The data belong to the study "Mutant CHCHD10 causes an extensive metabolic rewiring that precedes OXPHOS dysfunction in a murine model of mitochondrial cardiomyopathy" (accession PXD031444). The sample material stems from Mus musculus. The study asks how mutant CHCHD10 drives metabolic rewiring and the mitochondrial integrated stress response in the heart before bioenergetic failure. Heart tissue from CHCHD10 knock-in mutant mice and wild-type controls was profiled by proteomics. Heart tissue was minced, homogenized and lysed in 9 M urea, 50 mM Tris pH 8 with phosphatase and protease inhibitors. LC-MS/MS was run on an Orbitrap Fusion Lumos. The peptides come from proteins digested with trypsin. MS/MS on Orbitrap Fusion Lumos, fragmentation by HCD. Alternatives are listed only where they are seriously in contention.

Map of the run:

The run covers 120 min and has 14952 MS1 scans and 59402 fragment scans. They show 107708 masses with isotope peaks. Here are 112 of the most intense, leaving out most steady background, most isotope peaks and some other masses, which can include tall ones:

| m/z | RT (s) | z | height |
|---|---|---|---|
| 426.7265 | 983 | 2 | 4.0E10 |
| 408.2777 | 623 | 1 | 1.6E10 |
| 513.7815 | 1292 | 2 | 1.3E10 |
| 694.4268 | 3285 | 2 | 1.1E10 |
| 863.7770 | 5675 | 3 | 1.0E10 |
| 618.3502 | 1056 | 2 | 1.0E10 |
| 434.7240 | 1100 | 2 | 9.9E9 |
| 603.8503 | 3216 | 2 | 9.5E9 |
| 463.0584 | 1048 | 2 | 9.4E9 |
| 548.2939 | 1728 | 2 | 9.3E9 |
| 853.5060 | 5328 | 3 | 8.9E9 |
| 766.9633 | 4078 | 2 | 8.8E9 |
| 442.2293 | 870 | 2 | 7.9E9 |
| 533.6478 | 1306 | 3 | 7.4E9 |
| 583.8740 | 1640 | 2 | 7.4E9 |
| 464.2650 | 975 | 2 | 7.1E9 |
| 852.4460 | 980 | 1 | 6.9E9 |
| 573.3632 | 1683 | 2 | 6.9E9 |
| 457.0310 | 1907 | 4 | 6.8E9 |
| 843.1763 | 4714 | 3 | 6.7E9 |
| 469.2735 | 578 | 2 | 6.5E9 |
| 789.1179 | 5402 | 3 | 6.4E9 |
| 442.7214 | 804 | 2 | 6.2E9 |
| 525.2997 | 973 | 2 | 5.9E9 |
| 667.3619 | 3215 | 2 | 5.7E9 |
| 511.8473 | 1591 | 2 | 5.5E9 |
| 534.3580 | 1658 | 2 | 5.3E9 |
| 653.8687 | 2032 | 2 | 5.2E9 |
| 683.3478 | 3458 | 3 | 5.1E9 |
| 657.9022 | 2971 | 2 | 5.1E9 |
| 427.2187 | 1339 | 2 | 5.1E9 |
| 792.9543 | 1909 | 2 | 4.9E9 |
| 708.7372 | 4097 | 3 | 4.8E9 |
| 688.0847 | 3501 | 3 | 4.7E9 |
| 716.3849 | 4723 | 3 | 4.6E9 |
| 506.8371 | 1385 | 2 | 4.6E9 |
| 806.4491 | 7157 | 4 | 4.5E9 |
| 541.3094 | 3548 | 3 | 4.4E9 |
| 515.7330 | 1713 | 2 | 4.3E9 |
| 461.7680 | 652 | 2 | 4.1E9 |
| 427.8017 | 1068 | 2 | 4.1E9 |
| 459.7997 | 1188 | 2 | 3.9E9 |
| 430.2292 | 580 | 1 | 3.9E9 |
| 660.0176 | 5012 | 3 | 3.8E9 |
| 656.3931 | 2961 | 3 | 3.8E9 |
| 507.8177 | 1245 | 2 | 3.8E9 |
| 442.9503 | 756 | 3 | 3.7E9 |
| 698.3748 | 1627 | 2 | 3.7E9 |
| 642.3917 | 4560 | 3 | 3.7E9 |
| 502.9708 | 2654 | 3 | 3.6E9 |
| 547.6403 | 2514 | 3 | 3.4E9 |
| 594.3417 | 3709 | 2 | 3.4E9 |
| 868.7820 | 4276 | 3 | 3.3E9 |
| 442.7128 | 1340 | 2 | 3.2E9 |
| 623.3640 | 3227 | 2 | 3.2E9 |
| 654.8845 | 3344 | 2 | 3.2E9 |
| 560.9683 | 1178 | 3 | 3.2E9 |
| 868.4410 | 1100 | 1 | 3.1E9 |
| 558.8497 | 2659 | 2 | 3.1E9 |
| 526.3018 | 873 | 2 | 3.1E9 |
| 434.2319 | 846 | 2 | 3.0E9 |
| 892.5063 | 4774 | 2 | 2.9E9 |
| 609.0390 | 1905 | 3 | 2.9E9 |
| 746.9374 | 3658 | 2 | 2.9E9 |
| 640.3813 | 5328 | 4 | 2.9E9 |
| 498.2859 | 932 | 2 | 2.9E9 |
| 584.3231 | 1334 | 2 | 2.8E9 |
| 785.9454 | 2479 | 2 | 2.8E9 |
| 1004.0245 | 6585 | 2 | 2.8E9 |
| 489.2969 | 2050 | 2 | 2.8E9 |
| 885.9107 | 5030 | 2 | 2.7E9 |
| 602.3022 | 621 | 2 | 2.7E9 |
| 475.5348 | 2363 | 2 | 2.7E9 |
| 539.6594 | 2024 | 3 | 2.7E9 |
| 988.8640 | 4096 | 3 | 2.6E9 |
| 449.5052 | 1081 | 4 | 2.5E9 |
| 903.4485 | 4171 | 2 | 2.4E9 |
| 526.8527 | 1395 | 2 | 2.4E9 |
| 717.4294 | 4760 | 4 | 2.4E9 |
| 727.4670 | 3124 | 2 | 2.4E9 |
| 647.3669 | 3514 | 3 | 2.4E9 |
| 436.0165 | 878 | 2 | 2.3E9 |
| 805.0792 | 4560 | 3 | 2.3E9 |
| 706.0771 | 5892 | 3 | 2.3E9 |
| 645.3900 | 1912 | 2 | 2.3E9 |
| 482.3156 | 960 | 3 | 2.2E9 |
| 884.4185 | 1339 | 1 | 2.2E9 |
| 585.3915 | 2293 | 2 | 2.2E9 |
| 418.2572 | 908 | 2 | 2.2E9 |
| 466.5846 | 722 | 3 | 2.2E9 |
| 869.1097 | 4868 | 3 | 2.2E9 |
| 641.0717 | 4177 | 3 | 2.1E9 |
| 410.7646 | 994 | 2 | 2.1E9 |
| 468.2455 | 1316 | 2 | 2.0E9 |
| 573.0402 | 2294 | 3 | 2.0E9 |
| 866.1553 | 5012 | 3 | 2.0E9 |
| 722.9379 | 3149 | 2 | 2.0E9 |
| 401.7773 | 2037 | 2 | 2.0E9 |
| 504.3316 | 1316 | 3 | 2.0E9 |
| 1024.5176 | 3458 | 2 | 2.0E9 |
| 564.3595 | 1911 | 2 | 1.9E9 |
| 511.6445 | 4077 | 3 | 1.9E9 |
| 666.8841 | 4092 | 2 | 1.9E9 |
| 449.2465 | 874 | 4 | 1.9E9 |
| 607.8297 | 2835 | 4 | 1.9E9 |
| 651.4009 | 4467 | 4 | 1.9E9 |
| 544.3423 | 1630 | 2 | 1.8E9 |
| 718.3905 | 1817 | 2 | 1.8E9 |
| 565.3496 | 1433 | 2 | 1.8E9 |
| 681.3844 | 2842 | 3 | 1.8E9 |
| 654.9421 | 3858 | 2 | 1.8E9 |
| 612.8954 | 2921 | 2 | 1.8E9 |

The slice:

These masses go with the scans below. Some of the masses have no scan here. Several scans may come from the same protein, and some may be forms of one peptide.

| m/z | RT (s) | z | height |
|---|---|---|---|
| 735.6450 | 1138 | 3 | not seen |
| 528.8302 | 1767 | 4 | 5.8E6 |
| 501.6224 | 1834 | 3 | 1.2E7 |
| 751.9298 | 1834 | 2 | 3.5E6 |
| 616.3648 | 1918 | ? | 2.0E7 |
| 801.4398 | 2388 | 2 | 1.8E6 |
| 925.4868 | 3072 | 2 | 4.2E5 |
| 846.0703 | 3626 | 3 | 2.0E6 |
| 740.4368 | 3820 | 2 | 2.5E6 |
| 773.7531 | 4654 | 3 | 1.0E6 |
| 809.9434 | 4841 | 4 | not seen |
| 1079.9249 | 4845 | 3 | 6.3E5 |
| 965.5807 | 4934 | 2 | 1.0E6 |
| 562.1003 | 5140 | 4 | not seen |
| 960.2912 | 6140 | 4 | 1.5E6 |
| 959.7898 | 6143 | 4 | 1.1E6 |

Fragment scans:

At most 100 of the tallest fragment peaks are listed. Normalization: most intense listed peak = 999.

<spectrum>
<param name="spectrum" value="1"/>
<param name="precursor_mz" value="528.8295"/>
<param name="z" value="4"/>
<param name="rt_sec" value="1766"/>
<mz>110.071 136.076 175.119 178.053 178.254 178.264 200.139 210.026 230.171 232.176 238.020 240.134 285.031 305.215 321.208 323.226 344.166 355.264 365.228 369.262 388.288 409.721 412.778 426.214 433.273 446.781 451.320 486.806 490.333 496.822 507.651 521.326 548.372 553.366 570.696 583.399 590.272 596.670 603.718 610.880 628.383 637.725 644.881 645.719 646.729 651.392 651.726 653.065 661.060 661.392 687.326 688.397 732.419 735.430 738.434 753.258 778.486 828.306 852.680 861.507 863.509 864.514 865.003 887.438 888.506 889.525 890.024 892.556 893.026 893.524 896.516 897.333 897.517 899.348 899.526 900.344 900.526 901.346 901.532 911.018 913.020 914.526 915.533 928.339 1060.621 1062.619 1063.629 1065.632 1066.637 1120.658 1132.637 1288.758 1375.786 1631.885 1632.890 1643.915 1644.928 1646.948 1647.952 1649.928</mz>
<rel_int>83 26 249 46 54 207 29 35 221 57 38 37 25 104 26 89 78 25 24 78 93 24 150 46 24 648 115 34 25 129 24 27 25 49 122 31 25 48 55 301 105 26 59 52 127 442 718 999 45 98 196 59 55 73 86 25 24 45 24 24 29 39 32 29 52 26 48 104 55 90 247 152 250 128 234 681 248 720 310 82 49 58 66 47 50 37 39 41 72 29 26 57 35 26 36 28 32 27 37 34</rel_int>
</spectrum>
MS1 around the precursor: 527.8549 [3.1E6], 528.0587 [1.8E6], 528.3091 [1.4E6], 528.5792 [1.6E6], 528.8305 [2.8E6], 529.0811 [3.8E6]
Marked peaks:
| m/z | ion |
|---|---|
| 175.119 | y1 |
| 892.556 | y5 |
| 446.781 | y5++ |
| 1120.658 | y7 |
| 1288.758 | y9 |
| 644.881 | y9++ |
| 1375.786 | y10 |
| 688.397 | y10++ |
| 369.262 | b1++ |
| 412.778 | b2++ |
| 496.822 | b4++ |
| 553.366 | b5++ |
| 610.880 | b6++ |
| 570.696 | b8+++ |
| 603.718 | b9+++ |
| 646.729 | b10+++ |
| 305.215 | tag ion |
Peptide call: [TMTpro]-K[TMTpro]SPALDGK[TMTpro]VER
Match probability: 0.99

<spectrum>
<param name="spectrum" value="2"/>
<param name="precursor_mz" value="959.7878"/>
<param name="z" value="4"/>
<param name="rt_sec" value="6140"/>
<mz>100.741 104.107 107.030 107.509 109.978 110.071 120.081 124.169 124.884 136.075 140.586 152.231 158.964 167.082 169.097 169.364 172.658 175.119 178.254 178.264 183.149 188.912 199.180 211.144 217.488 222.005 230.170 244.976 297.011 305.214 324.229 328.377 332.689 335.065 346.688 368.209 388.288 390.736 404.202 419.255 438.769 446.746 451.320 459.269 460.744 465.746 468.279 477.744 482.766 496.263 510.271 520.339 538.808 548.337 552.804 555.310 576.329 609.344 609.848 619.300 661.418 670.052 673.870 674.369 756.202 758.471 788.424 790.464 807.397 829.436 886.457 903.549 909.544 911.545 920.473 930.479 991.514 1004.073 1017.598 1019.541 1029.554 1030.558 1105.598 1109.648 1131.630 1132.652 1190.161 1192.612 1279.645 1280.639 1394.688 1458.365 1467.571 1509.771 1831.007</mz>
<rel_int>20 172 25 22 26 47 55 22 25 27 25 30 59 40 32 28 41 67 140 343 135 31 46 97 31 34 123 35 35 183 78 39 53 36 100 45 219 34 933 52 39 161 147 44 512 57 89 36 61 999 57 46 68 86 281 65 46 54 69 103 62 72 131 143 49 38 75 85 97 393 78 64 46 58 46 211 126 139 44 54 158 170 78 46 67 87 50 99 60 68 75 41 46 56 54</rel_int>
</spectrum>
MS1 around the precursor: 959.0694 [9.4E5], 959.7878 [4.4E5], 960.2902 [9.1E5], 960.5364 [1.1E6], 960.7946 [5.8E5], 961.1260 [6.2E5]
Marked peaks:
| m/z | ion |
|---|---|
| 175.119 | y1 |
| 459.269 | y4 |
| 619.300 | y5 |
| 829.436 | y7 |
| 930.479 | y8 |
| 465.746 | y8++ |
| 1029.554 | y9 |
| 1192.612 | y10 |
| 1279.645 | y11 |
| 468.279 | b1 |
| 555.310 | b2 |
| 346.688 | b3++ |
| 807.397 | b4 |
| 404.202 | b4++ |
| 920.473 | b5 |
| 460.744 | b5++ |
| 991.514 | b6 |
| 496.263 | b6++ |
| 552.804 | b7++ |
| 609.344 | b8++ |
| 673.870 | b9++ |
| 1004.073 | b12++ |
| 183.149 | PL-CO internal |
| 211.144 | PL internal |
| 324.229 | PLI internal |
| 520.339 | DK[TMTpro]-CO internal |
| 548.337 | DK[TMTpro] internal |
| 661.418 | LDK[TMTpro] internal |
| 758.471 | LDK[TMTpro]P internal |
| 790.464 | ELDK[TMTpro] internal |
| 110.071 | imm H |
| 136.075 | imm Y |
| 305.214 | tag ion |
| 609.848 | b8++ 13C |
| 674.369 | b9++ 13C |
| 1030.558 | y9 13C |
| 1280.639 | y11 13C |
Peptide call: [TMTpro]-YSHDIALLELDK[TMTpro]PLILNSYVTPIC[Carbamidomethyl]VANR
Match probability: 0.99

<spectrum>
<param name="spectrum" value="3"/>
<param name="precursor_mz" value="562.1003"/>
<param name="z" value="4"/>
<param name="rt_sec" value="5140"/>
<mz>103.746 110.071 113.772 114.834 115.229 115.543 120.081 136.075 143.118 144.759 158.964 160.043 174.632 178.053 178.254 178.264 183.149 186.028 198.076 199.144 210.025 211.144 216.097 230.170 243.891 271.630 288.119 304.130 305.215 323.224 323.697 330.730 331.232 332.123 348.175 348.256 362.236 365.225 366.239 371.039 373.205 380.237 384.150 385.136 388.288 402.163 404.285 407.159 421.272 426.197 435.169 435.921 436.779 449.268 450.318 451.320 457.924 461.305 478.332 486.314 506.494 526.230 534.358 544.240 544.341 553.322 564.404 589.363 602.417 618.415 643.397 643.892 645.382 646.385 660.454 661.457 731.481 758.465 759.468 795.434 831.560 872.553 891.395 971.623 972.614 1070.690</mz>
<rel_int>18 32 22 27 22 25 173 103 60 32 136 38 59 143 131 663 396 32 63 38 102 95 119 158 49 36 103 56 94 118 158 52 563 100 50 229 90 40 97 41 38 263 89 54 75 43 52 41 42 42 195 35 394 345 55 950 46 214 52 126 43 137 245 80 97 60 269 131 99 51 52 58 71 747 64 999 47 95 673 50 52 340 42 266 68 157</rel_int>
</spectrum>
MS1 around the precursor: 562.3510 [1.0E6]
Marked peaks:
| m/z | ion |
|---|---|
| 451.320 | y1 |
| 564.404 | y2 |
| 661.457 | y3 |
| 331.232 | y3++ |
| 831.560 | y5 |
| 362.236 | b1 |
| 461.305 | b2 |
| 589.363 | b3 |
| 646.385 | b4 |
| 759.468 | b5 |
| 872.553 | b6 |
| 971.623 | b7 |
| 1070.690 | b8 |
| 183.149 | IP-CO internal |
| 199.144 | VV internal |
| 211.144 | IP internal |
| 216.097 | NT internal |
| 288.119 | TEG internal |
| 402.163 | NTEG internal |
| 305.215 | tag ion |
Peptide call: [TMTpro]-GVQGIIVVNTEGIPIK[TMTpro]
Match probability: 0.99

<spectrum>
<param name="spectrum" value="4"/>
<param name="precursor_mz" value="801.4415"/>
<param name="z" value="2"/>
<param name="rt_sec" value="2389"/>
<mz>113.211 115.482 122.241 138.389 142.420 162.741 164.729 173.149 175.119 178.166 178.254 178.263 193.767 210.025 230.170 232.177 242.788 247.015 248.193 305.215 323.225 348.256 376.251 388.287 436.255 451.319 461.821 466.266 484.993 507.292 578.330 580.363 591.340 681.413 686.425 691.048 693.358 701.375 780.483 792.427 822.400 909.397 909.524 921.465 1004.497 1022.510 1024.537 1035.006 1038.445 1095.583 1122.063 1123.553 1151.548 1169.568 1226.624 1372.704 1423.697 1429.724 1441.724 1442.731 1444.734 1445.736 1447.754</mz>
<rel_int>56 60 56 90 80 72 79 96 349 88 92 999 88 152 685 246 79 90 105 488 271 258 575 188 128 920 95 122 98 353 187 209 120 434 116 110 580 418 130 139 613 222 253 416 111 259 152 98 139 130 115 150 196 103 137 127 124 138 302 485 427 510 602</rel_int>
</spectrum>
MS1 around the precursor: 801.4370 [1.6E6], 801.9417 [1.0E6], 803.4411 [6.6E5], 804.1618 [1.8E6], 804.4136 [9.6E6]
Marked peaks:
| m/z | ion |
|---|---|
| 451.319 | y1 |
| 580.363 | y2 |
| 681.413 | y3 |
| 780.483 | y4 |
| 909.524 | y5 |
| 1024.537 | y6 |
| 1095.583 | y7 |
| 1226.624 | y8 |
| 376.251 | b1 |
| 507.292 | b2 |
| 578.330 | b3 |
| 693.358 | b4 |
| 822.400 | b5 |
| 921.465 | b6 |
| 1022.510 | b7 |
| 1151.548 | b8 |
| 1004.497 | b7-H2O |
| 348.256 | a1 |
| 792.427 | p-H2O++ |
| 305.215 | tag ion |
Peptide call: [TMTpro]-AMADEVTEK[TMTpro]
Match probability: 0.99

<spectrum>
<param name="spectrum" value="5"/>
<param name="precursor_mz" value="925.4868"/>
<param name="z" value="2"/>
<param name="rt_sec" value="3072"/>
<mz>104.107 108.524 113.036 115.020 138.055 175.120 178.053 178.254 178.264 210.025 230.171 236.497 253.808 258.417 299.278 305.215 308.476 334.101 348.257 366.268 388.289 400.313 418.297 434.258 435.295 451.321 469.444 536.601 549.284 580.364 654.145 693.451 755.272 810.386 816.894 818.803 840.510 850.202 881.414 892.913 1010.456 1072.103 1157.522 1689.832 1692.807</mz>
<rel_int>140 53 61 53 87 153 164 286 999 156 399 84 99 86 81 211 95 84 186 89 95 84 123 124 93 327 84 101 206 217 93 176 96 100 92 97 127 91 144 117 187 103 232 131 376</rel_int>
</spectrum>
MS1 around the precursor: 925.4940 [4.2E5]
Marked peaks:
| m/z | ion |
|---|---|
| 451.321 | y1 |
| 580.364 | y2 |
| 693.451 | y3 |
| 840.510 | y4 |
| 434.258 | b1 |
| 549.284 | b2 |
| 810.386 | b5 |
| 881.414 | b6 |
| 1010.456 | b7 |
| 1157.522 | b8 |
| 305.215 | tag ion |
Peptide call: [TMTpro]-EDSSSAEFLEK[TMTpro]
Match probability: 0.99

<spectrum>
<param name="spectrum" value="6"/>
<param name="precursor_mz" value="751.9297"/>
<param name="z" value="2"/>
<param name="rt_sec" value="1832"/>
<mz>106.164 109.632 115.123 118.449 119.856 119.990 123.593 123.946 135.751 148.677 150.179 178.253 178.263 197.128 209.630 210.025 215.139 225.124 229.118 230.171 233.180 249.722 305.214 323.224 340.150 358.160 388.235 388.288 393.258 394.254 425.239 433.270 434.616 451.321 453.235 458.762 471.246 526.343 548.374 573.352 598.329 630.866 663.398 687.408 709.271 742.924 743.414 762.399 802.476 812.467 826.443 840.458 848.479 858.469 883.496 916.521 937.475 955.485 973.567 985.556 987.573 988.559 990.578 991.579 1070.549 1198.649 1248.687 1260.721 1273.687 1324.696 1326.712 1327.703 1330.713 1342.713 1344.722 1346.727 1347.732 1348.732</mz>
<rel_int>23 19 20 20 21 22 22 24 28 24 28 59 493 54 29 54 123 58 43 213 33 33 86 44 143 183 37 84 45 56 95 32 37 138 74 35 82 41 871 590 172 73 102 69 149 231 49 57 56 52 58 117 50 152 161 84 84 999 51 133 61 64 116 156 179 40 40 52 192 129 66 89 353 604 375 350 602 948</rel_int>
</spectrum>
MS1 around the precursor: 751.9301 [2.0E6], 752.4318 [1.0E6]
Marked peaks:
| m/z | ion |
|---|---|
| 451.321 | y1 |
| 548.374 | y2 |
| 663.398 | y3 |
| 573.352 | y7++ |
| 1260.721 | y8 |
| 630.866 | y8++ |
| 687.408 | y9++ |
| 358.160 | b3 |
| 471.246 | b4 |
| 840.458 | b7 |
| 955.485 | b8 |
| 802.476 | y4-NH3 |
| 916.521 | y5-NH3 |
| 458.762 | y5-NH3++ |
| 225.124 | b2-H2O |
| 340.150 | b3-H2O |
| 453.235 | b4-H2O |
| 937.475 | b8-H2O |
| 215.139 | a2 |
| 812.467 | a7 |
| 742.924 | p-H2O++ |
| 743.414 | p-NH3++ |
| 305.214 | tag ion |
Peptide call: EIDLVNRDPK[TMTpro]
Match probability: 0.99

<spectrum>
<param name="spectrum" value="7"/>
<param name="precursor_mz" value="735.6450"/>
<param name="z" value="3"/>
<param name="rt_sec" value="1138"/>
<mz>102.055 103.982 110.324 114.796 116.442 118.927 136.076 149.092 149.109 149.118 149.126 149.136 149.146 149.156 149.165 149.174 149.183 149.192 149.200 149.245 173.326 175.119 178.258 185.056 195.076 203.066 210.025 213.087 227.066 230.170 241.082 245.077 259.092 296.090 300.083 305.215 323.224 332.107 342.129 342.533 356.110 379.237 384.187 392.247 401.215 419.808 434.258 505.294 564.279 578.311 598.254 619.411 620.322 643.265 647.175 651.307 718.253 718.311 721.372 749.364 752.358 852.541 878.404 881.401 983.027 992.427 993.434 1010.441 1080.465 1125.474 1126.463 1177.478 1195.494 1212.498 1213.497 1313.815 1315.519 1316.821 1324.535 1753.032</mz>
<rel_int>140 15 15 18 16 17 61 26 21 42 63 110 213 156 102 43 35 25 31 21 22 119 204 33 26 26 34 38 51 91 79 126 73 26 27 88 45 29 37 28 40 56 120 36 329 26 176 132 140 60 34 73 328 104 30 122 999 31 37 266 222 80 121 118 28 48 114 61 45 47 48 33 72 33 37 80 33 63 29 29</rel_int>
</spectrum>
Marked peaks:
| m/z | ion |
|---|---|
| 175.119 | y1 |
| 401.215 | y3 |
| 564.279 | y4 |
| 651.307 | y5 |
| 752.358 | y6 |
| 881.401 | y7 |
| 1010.441 | y8 |
| 1125.474 | y9 |
| 1212.498 | y10 |
| 434.258 | b1 |
| 505.294 | b2 |
| 620.322 | b3 |
| 749.364 | b4 |
| 878.404 | b5 |
| 993.434 | b6 |
| 1080.465 | b7 |
| 1195.494 | b8 |
| 1324.535 | b9 |
| 384.187 | y3-NH3 |
| 992.427 | y8-H2O |
| 1177.478 | b8-H2O |
| 721.372 | a4 |
| 332.107 | EDS internal |
| 102.055 | imm E |
| 136.076 | imm Y |
| 305.215 | tag ion |
| 1213.497 | y10 13C |
Peptide call: [TMTpro]-EADEEDSDEETSYPER
Match probability: 0.99

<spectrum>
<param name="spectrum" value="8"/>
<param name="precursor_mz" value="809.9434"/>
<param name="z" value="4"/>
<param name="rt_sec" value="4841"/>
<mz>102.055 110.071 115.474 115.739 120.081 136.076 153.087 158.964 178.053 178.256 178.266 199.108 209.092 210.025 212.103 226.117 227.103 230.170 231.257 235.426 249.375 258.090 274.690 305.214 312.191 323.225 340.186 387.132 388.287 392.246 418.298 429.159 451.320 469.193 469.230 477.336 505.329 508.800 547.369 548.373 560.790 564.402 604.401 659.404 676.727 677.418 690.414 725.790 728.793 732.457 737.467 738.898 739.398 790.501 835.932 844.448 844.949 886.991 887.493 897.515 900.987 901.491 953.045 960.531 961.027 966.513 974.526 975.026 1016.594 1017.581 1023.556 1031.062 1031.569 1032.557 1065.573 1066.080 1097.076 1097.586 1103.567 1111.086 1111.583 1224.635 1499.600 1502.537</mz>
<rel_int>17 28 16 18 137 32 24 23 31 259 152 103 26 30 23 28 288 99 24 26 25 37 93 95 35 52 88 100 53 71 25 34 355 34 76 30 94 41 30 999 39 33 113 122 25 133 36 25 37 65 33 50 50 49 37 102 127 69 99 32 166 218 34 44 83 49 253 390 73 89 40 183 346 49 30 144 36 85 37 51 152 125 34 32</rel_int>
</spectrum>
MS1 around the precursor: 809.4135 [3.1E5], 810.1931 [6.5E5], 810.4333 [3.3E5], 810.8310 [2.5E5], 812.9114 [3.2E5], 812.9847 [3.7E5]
Marked peaks:
| m/z | ion |
|---|---|
| 451.320 | y1 |
| 548.373 | y2 |
| 274.690 | y2++ |
| 677.418 | y3 |
| 790.501 | y4 |
| 1016.594 | y6 |
| 508.800 | y6++ |
| 392.246 | b1 |
| 505.329 | b2 |
| 604.401 | b3 |
| 732.457 | b4 |
| 738.898 | b10++ |
| 844.448 | b12++ |
| 900.987 | b13++ |
| 974.526 | b14++ |
| 1031.062 | b15++ |
| 1111.086 | b16++ |
| 659.404 | y3-H2O |
| 835.932 | b12-NH3++ |
| 477.336 | a2 |
| 199.108 | PE-CO internal |
| 209.092 | PE-H2O internal |
| 212.103 | PN internal |
| 227.103 | PE internal |
| 258.090 | C[Carbamidomethyl]P internal |
| 340.186 | PEI internal |
| 387.132 | C[Carbamidomethyl]PE internal |
| 469.230 | PEIE internal |
| 102.055 | imm E |
| 120.081 | imm F |
| 305.214 | tag ion |
| 739.398 | b10++ 13C |
| 844.949 | b12++ 13C |
| 901.491 | b13++ 13C |
| 975.026 | b14++ 13C |
| 1031.569 | b15++ 13C |
Peptide call: [TMTpro]-SLVQNNC[Carbamidomethyl]LSRPNIFLC[Carbamidomethyl]PEIEPK[TMTpro]
Match probability: 0.99

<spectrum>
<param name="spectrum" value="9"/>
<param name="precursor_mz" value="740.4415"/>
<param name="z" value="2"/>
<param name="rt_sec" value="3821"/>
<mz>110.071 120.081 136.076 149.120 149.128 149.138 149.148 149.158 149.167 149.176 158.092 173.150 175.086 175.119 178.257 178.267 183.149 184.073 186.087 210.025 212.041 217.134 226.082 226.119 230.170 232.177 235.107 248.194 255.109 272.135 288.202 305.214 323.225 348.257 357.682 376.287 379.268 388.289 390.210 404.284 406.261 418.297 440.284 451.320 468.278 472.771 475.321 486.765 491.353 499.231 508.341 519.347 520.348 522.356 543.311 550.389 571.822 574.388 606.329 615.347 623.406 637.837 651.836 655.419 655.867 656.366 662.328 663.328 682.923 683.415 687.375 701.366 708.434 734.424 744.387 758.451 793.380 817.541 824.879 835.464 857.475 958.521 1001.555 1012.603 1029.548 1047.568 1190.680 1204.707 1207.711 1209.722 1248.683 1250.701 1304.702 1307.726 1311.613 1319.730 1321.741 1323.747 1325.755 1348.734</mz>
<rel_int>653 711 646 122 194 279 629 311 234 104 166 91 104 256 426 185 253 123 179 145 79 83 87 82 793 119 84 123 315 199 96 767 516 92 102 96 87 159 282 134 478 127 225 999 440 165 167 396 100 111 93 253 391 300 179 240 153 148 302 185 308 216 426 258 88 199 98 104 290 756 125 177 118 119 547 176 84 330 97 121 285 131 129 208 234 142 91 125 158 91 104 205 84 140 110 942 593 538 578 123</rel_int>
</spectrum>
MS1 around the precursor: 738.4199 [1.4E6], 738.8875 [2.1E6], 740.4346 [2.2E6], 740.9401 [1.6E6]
Marked peaks:
| m/z | ion |
|---|---|
| 451.320 | y1 |
| 522.356 | y2 |
| 623.406 | y3 |
| 1012.603 | y6 |
| 468.278 | b1 |
| 615.347 | b2 |
| 744.387 | b3 |
| 857.475 | b4 |
| 958.521 | b5 |
| 440.284 | a1 |
| 120.081 | imm F |
| 136.076 | imm Y |
| 305.214 | tag ion |
Peptide call: [TMTpro]-YFEITAK[TMTpro]
Match probability: 0.99

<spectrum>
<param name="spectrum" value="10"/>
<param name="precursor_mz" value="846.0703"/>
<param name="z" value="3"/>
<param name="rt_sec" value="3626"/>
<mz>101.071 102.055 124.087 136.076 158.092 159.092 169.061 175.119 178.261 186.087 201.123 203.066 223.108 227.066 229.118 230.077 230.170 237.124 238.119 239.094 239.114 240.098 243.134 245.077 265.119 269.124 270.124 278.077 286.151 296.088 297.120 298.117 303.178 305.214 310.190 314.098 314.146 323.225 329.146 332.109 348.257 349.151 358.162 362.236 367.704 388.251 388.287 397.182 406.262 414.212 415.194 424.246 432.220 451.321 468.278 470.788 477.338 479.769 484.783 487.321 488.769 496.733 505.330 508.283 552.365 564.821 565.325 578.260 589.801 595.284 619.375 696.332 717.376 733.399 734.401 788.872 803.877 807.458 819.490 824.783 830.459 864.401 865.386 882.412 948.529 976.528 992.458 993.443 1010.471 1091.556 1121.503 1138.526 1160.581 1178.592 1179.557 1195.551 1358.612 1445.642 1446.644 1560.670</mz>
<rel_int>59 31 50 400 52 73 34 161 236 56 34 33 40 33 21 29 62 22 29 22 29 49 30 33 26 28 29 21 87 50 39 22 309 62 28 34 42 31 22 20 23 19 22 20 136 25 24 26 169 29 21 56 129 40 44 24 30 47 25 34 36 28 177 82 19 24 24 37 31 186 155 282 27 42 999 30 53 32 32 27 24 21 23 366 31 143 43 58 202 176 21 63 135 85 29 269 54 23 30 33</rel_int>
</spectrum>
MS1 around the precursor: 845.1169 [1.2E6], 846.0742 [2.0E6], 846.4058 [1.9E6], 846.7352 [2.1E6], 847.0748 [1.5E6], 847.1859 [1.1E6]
Marked peaks:
| m/z | ion |
|---|---|
| 175.119 | y1 |
| 303.178 | y2 |
| 432.220 | y3 |
| 595.284 | y4 |
| 696.332 | y5 |
| 882.412 | y6 |
| 1010.471 | y7 |
| 1138.526 | y8 |
| 1195.551 | y9 |
| 1358.612 | y10 |
| 1445.642 | y11 |
| 1560.670 | y12 |
| 406.262 | b1 |
| 505.330 | b2 |
| 619.375 | b3 |
| 734.401 | b4 |
| 976.528 | b6 |
| 1091.556 | b7 |
| 1178.592 | b8 |
| 158.092 | y1-NH3 |
| 286.151 | y2-NH3 |
| 414.212 | y3-H2O |
| 415.194 | y3-NH3 |
| 578.260 | y4-NH3 |
| 864.401 | y6-H2O |
| 865.386 | y6-NH3 |
| 992.458 | y7-H2O |
| 993.443 | y7-NH3 |
| 496.733 | y7-H2O++ |
| 1121.503 | y8-NH3 |
| 487.321 | b2-H2O |
| 717.376 | b4-NH3 |
| 830.459 | b5-NH3 |
| 1160.581 | b8-H2O |
| 477.338 | a2 |
| 948.529 | a6 |
| 186.087 | GQ internal |
| 201.123 | DL-CO internal |
| 203.066 | DS internal |
| 227.066 | ED-H2O internal |
| 229.118 | DL internal |
| 230.077 | ND internal |
| 237.124 | TY-CO internal |
| 243.134 | LE internal |
| 245.077 | ED internal |
| 265.119 | TY internal |
| 314.098 | EDS-H2O internal |
| 314.146 | GQQ internal |
| 329.146 | VND internal |
| 332.109 | EDS internal |
| 349.151 | YGQ internal |
| 358.162 | DLE internal |
| 101.071 | imm Q |
| 102.055 | imm E |
| 136.076 | imm Y |
| 159.092 | imm W |
| 305.214 | tag ion |
| 1446.644 | y11 13C |
Peptide call: [TMTpro]-TVNDLEDSYGQQWTYEQR
Match probability: 0.99

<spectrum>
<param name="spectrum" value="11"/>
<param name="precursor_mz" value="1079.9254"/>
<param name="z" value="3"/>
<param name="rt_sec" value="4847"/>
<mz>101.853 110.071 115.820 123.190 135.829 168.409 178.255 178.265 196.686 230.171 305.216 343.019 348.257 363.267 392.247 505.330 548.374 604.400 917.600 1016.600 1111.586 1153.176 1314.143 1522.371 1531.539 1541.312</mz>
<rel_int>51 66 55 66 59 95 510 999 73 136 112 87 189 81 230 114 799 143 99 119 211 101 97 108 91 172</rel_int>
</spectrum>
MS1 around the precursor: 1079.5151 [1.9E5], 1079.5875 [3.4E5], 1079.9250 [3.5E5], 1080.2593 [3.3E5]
Marked peaks:
| m/z | ion |
|---|---|
| 548.374 | y2 |
| 1016.600 | y6 |
| 392.247 | b1 |
| 505.330 | b2 |
| 604.400 | b3 |
| 305.216 | tag ion |
Peptide call: [TMTpro]-SLVQNNC[Carbamidomethyl]LSRPNIFLC[Carbamidomethyl]PEIEPK[TMTpro] isolated at M+1
Match probability: 0.50

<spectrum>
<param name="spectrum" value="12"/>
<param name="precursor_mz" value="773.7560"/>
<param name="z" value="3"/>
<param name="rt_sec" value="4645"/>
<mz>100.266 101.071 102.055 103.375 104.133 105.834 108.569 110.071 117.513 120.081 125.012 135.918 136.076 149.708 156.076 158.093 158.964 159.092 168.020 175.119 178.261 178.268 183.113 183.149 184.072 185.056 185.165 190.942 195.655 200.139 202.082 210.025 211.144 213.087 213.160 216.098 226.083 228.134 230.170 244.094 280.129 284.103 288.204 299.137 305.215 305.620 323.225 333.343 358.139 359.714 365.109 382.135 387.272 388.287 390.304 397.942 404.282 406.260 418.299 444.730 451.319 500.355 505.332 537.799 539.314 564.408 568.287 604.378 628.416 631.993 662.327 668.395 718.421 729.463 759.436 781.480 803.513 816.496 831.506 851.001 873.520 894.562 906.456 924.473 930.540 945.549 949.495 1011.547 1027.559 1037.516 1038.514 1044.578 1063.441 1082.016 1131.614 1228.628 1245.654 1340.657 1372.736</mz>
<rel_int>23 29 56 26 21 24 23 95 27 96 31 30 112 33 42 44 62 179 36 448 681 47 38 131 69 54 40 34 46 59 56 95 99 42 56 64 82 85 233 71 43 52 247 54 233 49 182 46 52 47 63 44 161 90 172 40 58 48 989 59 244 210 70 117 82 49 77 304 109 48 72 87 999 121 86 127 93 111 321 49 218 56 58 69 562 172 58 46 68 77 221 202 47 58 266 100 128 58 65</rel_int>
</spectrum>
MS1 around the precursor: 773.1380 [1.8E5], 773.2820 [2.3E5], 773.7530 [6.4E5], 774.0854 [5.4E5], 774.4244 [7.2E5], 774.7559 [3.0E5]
Marked peaks:
| m/z | ion |
|---|---|
| 175.119 | y1 |
| 288.204 | y2 |
| 387.272 | y3 |
| 500.355 | y4 |
| 628.416 | y5 |
| 729.463 | y6 |
| 816.496 | y7 |
| 873.520 | y8 |
| 930.540 | y9 |
| 1044.578 | y10 |
| 1131.614 | y11 |
| 1245.654 | y12 |
| 418.299 | b1 |
| 604.378 | b2 |
| 718.421 | b3 |
| 831.506 | b4 |
| 945.549 | b5 |
| 158.093 | y1-NH3 |
| 1027.559 | y10-NH3 |
| 1228.628 | y12-NH3 |
| 390.304 | a1 |
| 803.513 | a4 |
| 184.072 | NS-H2O internal |
| 185.165 | LV-CO internal |
| 200.139 | NL-CO internal |
| 202.082 | NS internal |
| 213.160 | LV internal |
| 216.098 | NE-CO internal |
| 226.083 | NE-H2O internal |
| 228.134 | NL internal |
| 244.094 | NE internal |
| 358.139 | NEN internal |
| 101.071 | imm Q |
| 102.055 | imm E |
| 159.092 | imm W |
| 305.215 | tag ion |
Peptide call: [TMTpro]-IWNLNENSNGGSTQLVLR
Match probability: 0.90

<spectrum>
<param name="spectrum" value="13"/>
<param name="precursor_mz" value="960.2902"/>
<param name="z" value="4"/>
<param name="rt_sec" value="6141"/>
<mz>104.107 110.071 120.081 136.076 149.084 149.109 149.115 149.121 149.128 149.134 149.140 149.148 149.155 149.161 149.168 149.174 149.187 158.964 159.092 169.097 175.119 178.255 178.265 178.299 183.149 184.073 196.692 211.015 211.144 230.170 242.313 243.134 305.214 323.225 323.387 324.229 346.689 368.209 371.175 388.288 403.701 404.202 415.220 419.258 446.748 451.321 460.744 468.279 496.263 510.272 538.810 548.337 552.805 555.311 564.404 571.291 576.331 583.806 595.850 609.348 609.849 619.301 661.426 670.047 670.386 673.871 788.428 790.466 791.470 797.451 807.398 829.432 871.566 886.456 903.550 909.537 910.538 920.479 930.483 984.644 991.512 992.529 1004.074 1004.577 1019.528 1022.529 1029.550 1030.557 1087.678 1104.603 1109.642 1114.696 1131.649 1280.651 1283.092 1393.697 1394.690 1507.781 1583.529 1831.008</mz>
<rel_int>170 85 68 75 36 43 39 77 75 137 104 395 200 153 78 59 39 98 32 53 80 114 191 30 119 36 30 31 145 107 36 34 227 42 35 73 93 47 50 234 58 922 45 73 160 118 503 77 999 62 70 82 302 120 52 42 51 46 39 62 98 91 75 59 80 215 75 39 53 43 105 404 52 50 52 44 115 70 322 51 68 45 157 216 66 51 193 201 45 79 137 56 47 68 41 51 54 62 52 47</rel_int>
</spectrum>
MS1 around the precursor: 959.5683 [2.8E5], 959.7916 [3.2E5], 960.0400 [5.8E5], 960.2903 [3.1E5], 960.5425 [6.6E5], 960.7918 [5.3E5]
Marked peaks:
| m/z | ion |
|---|---|
| 175.119 | y1 |
| 619.301 | y5 |
| 829.432 | y7 |
| 415.220 | y7++ |
| 930.483 | y8 |
| 1029.550 | y9 |
| 1393.697 | y12 |
| 1131.649 | y17++ |
| 468.279 | b1 |
| 555.311 | b2 |
| 346.689 | b3++ |
| 807.398 | b4 |
| 404.202 | b4++ |
| 920.479 | b5 |
| 460.744 | b5++ |
| 991.512 | b6 |
| 496.263 | b6++ |
| 1104.603 | b7 |
| 552.805 | b7++ |
| 609.348 | b8++ |
| 673.871 | b9++ |
| 1004.074 | b12++ |
| 183.149 | PL-CO internal |
| 211.144 | PL internal |
| 243.134 | LE internal |
| 324.229 | PLI internal |
| 371.175 | PIC[Carbamidomethyl] internal |
| 548.337 | DK[TMTpro] internal |
| 790.466 | ELDK[TMTpro] internal |
| 110.071 | imm H |
| 136.076 | imm Y |
| 305.214 | tag ion |
| 609.849 | b8++ 13C |
| 791.470 | ELDK[TMTpro] internal 13C |
| 1004.577 | b12++ 13C |
| 1030.557 | y9 13C |
| 1394.690 | y12 13C |
Peptide call: [TMTpro]-YSHDIALLELDK[TMTpro]PLILNSYVTPIC[Carbamidomethyl]VANR isolated at M+2
Match probability: 0.95

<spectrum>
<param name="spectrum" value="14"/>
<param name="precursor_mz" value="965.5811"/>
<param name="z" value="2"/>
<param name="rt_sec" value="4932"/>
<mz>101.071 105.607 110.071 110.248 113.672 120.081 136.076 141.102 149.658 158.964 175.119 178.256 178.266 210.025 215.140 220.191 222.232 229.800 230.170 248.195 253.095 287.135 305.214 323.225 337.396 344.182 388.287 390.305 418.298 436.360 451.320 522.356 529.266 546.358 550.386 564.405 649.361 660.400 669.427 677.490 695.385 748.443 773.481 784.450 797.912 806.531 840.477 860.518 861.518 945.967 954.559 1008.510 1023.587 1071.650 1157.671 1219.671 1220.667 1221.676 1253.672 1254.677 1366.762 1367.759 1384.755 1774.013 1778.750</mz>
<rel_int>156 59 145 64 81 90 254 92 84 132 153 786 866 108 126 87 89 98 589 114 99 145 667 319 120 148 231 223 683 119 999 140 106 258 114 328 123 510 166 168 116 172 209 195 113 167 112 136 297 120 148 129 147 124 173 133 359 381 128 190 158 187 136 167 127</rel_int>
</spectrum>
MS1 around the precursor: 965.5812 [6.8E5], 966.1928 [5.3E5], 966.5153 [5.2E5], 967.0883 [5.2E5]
Marked peaks:
| m/z | ion |
|---|---|
| 451.320 | y1 |
| 564.405 | y2 |
| 677.490 | y3 |
| 806.531 | y4 |
| 1157.671 | y7 |
| 418.298 | b1 |
| 546.358 | b2 |
| 660.400 | b3 |
| 773.481 | b4 |
| 860.518 | b5 |
| 1023.587 | b6 |
| 1253.672 | b8 |
| 1366.762 | b9 |
| 390.305 | a1 |
| 344.182 | TEI internal |
| 101.071 | imm Q |
| 136.076 | imm Y |
| 305.214 | tag ion |
| 1254.677 | b8 13C |
| 1367.759 | b9 13C |
Peptide call: [TMTpro]-LQNLSYTEILK[TMTpro]
Match probability: 0.99

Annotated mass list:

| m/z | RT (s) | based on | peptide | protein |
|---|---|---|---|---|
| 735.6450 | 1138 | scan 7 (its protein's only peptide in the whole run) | [TMTpro]-EADEEDSDEETSYPER | Mtres1 (rests on one peptide) |
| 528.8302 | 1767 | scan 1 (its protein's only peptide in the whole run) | [TMTpro]-K[TMTpro]SPALDGK[TMTpro]VER | Ppip5k2 (or a close relative) (rests on one peptide) |
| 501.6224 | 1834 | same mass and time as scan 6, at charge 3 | EIDLVNRDPK[TMTpro] | Cav1 (or a close relative) |
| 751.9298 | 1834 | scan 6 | EIDLVNRDPK[TMTpro] | Cav1 (or a close relative) |
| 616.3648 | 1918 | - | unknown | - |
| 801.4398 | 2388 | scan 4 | [TMTpro]-AMADEVTEK[TMTpro] | Cav1 |
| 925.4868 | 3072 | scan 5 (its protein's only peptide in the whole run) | [TMTpro]-EDSSSAEFLEK[TMTpro] | Snx1 (rests on one peptide) |
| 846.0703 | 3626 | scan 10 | [TMTpro]-TVNDLEDSYGQQWTYEQR | Atp1a3 |
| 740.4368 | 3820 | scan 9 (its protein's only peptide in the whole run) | [TMTpro]-YFEITAK[TMTpro] | Jmy (rests on one peptide) |
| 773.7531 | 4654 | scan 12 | [TMTpro]-IWNLNENSNGGSTQLVLR | Tbl1x |
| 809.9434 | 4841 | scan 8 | [TMTpro]-SLVQNNC[Carbamidomethyl]LSRPNIFLC[Carbamidomethyl]PEIEPK[TMTpro] | Smarcc2 |
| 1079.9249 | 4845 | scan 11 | [TMTpro]-SLVQNNC[Carbamidomethyl]LSRPNIFLC[Carbamidomethyl]PEIEPK[TMTpro] isolated at M+1 (only a guess) | Smarcc2, if the peptide is right |
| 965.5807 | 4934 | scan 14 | [TMTpro]-LQNLSYTEILK[TMTpro] | Elmo1 |
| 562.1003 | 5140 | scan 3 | [TMTpro]-GVQGIIVVNTEGIPIK[TMTpro] | Dynlrb1 |
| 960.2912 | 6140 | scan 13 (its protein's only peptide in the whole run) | [TMTpro]-YSHDIALLELDK[TMTpro]PLILNSYVTPIC[Carbamidomethyl]VANR isolated at M+2 | F9 (rests on one peptide) |
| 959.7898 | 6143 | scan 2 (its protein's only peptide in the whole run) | [TMTpro]-YSHDIALLELDK[TMTpro]PLILNSYVTPIC[Carbamidomethyl]VANR | F9 (rests on one peptide) |

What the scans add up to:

- Scans 4 and 6: 2 peptides of Caveolin-1 (Cav1, P49817). These scans cover residues 31-39 and 48-57 of its 178 residues. 1 of the peptides could also come from a close relative.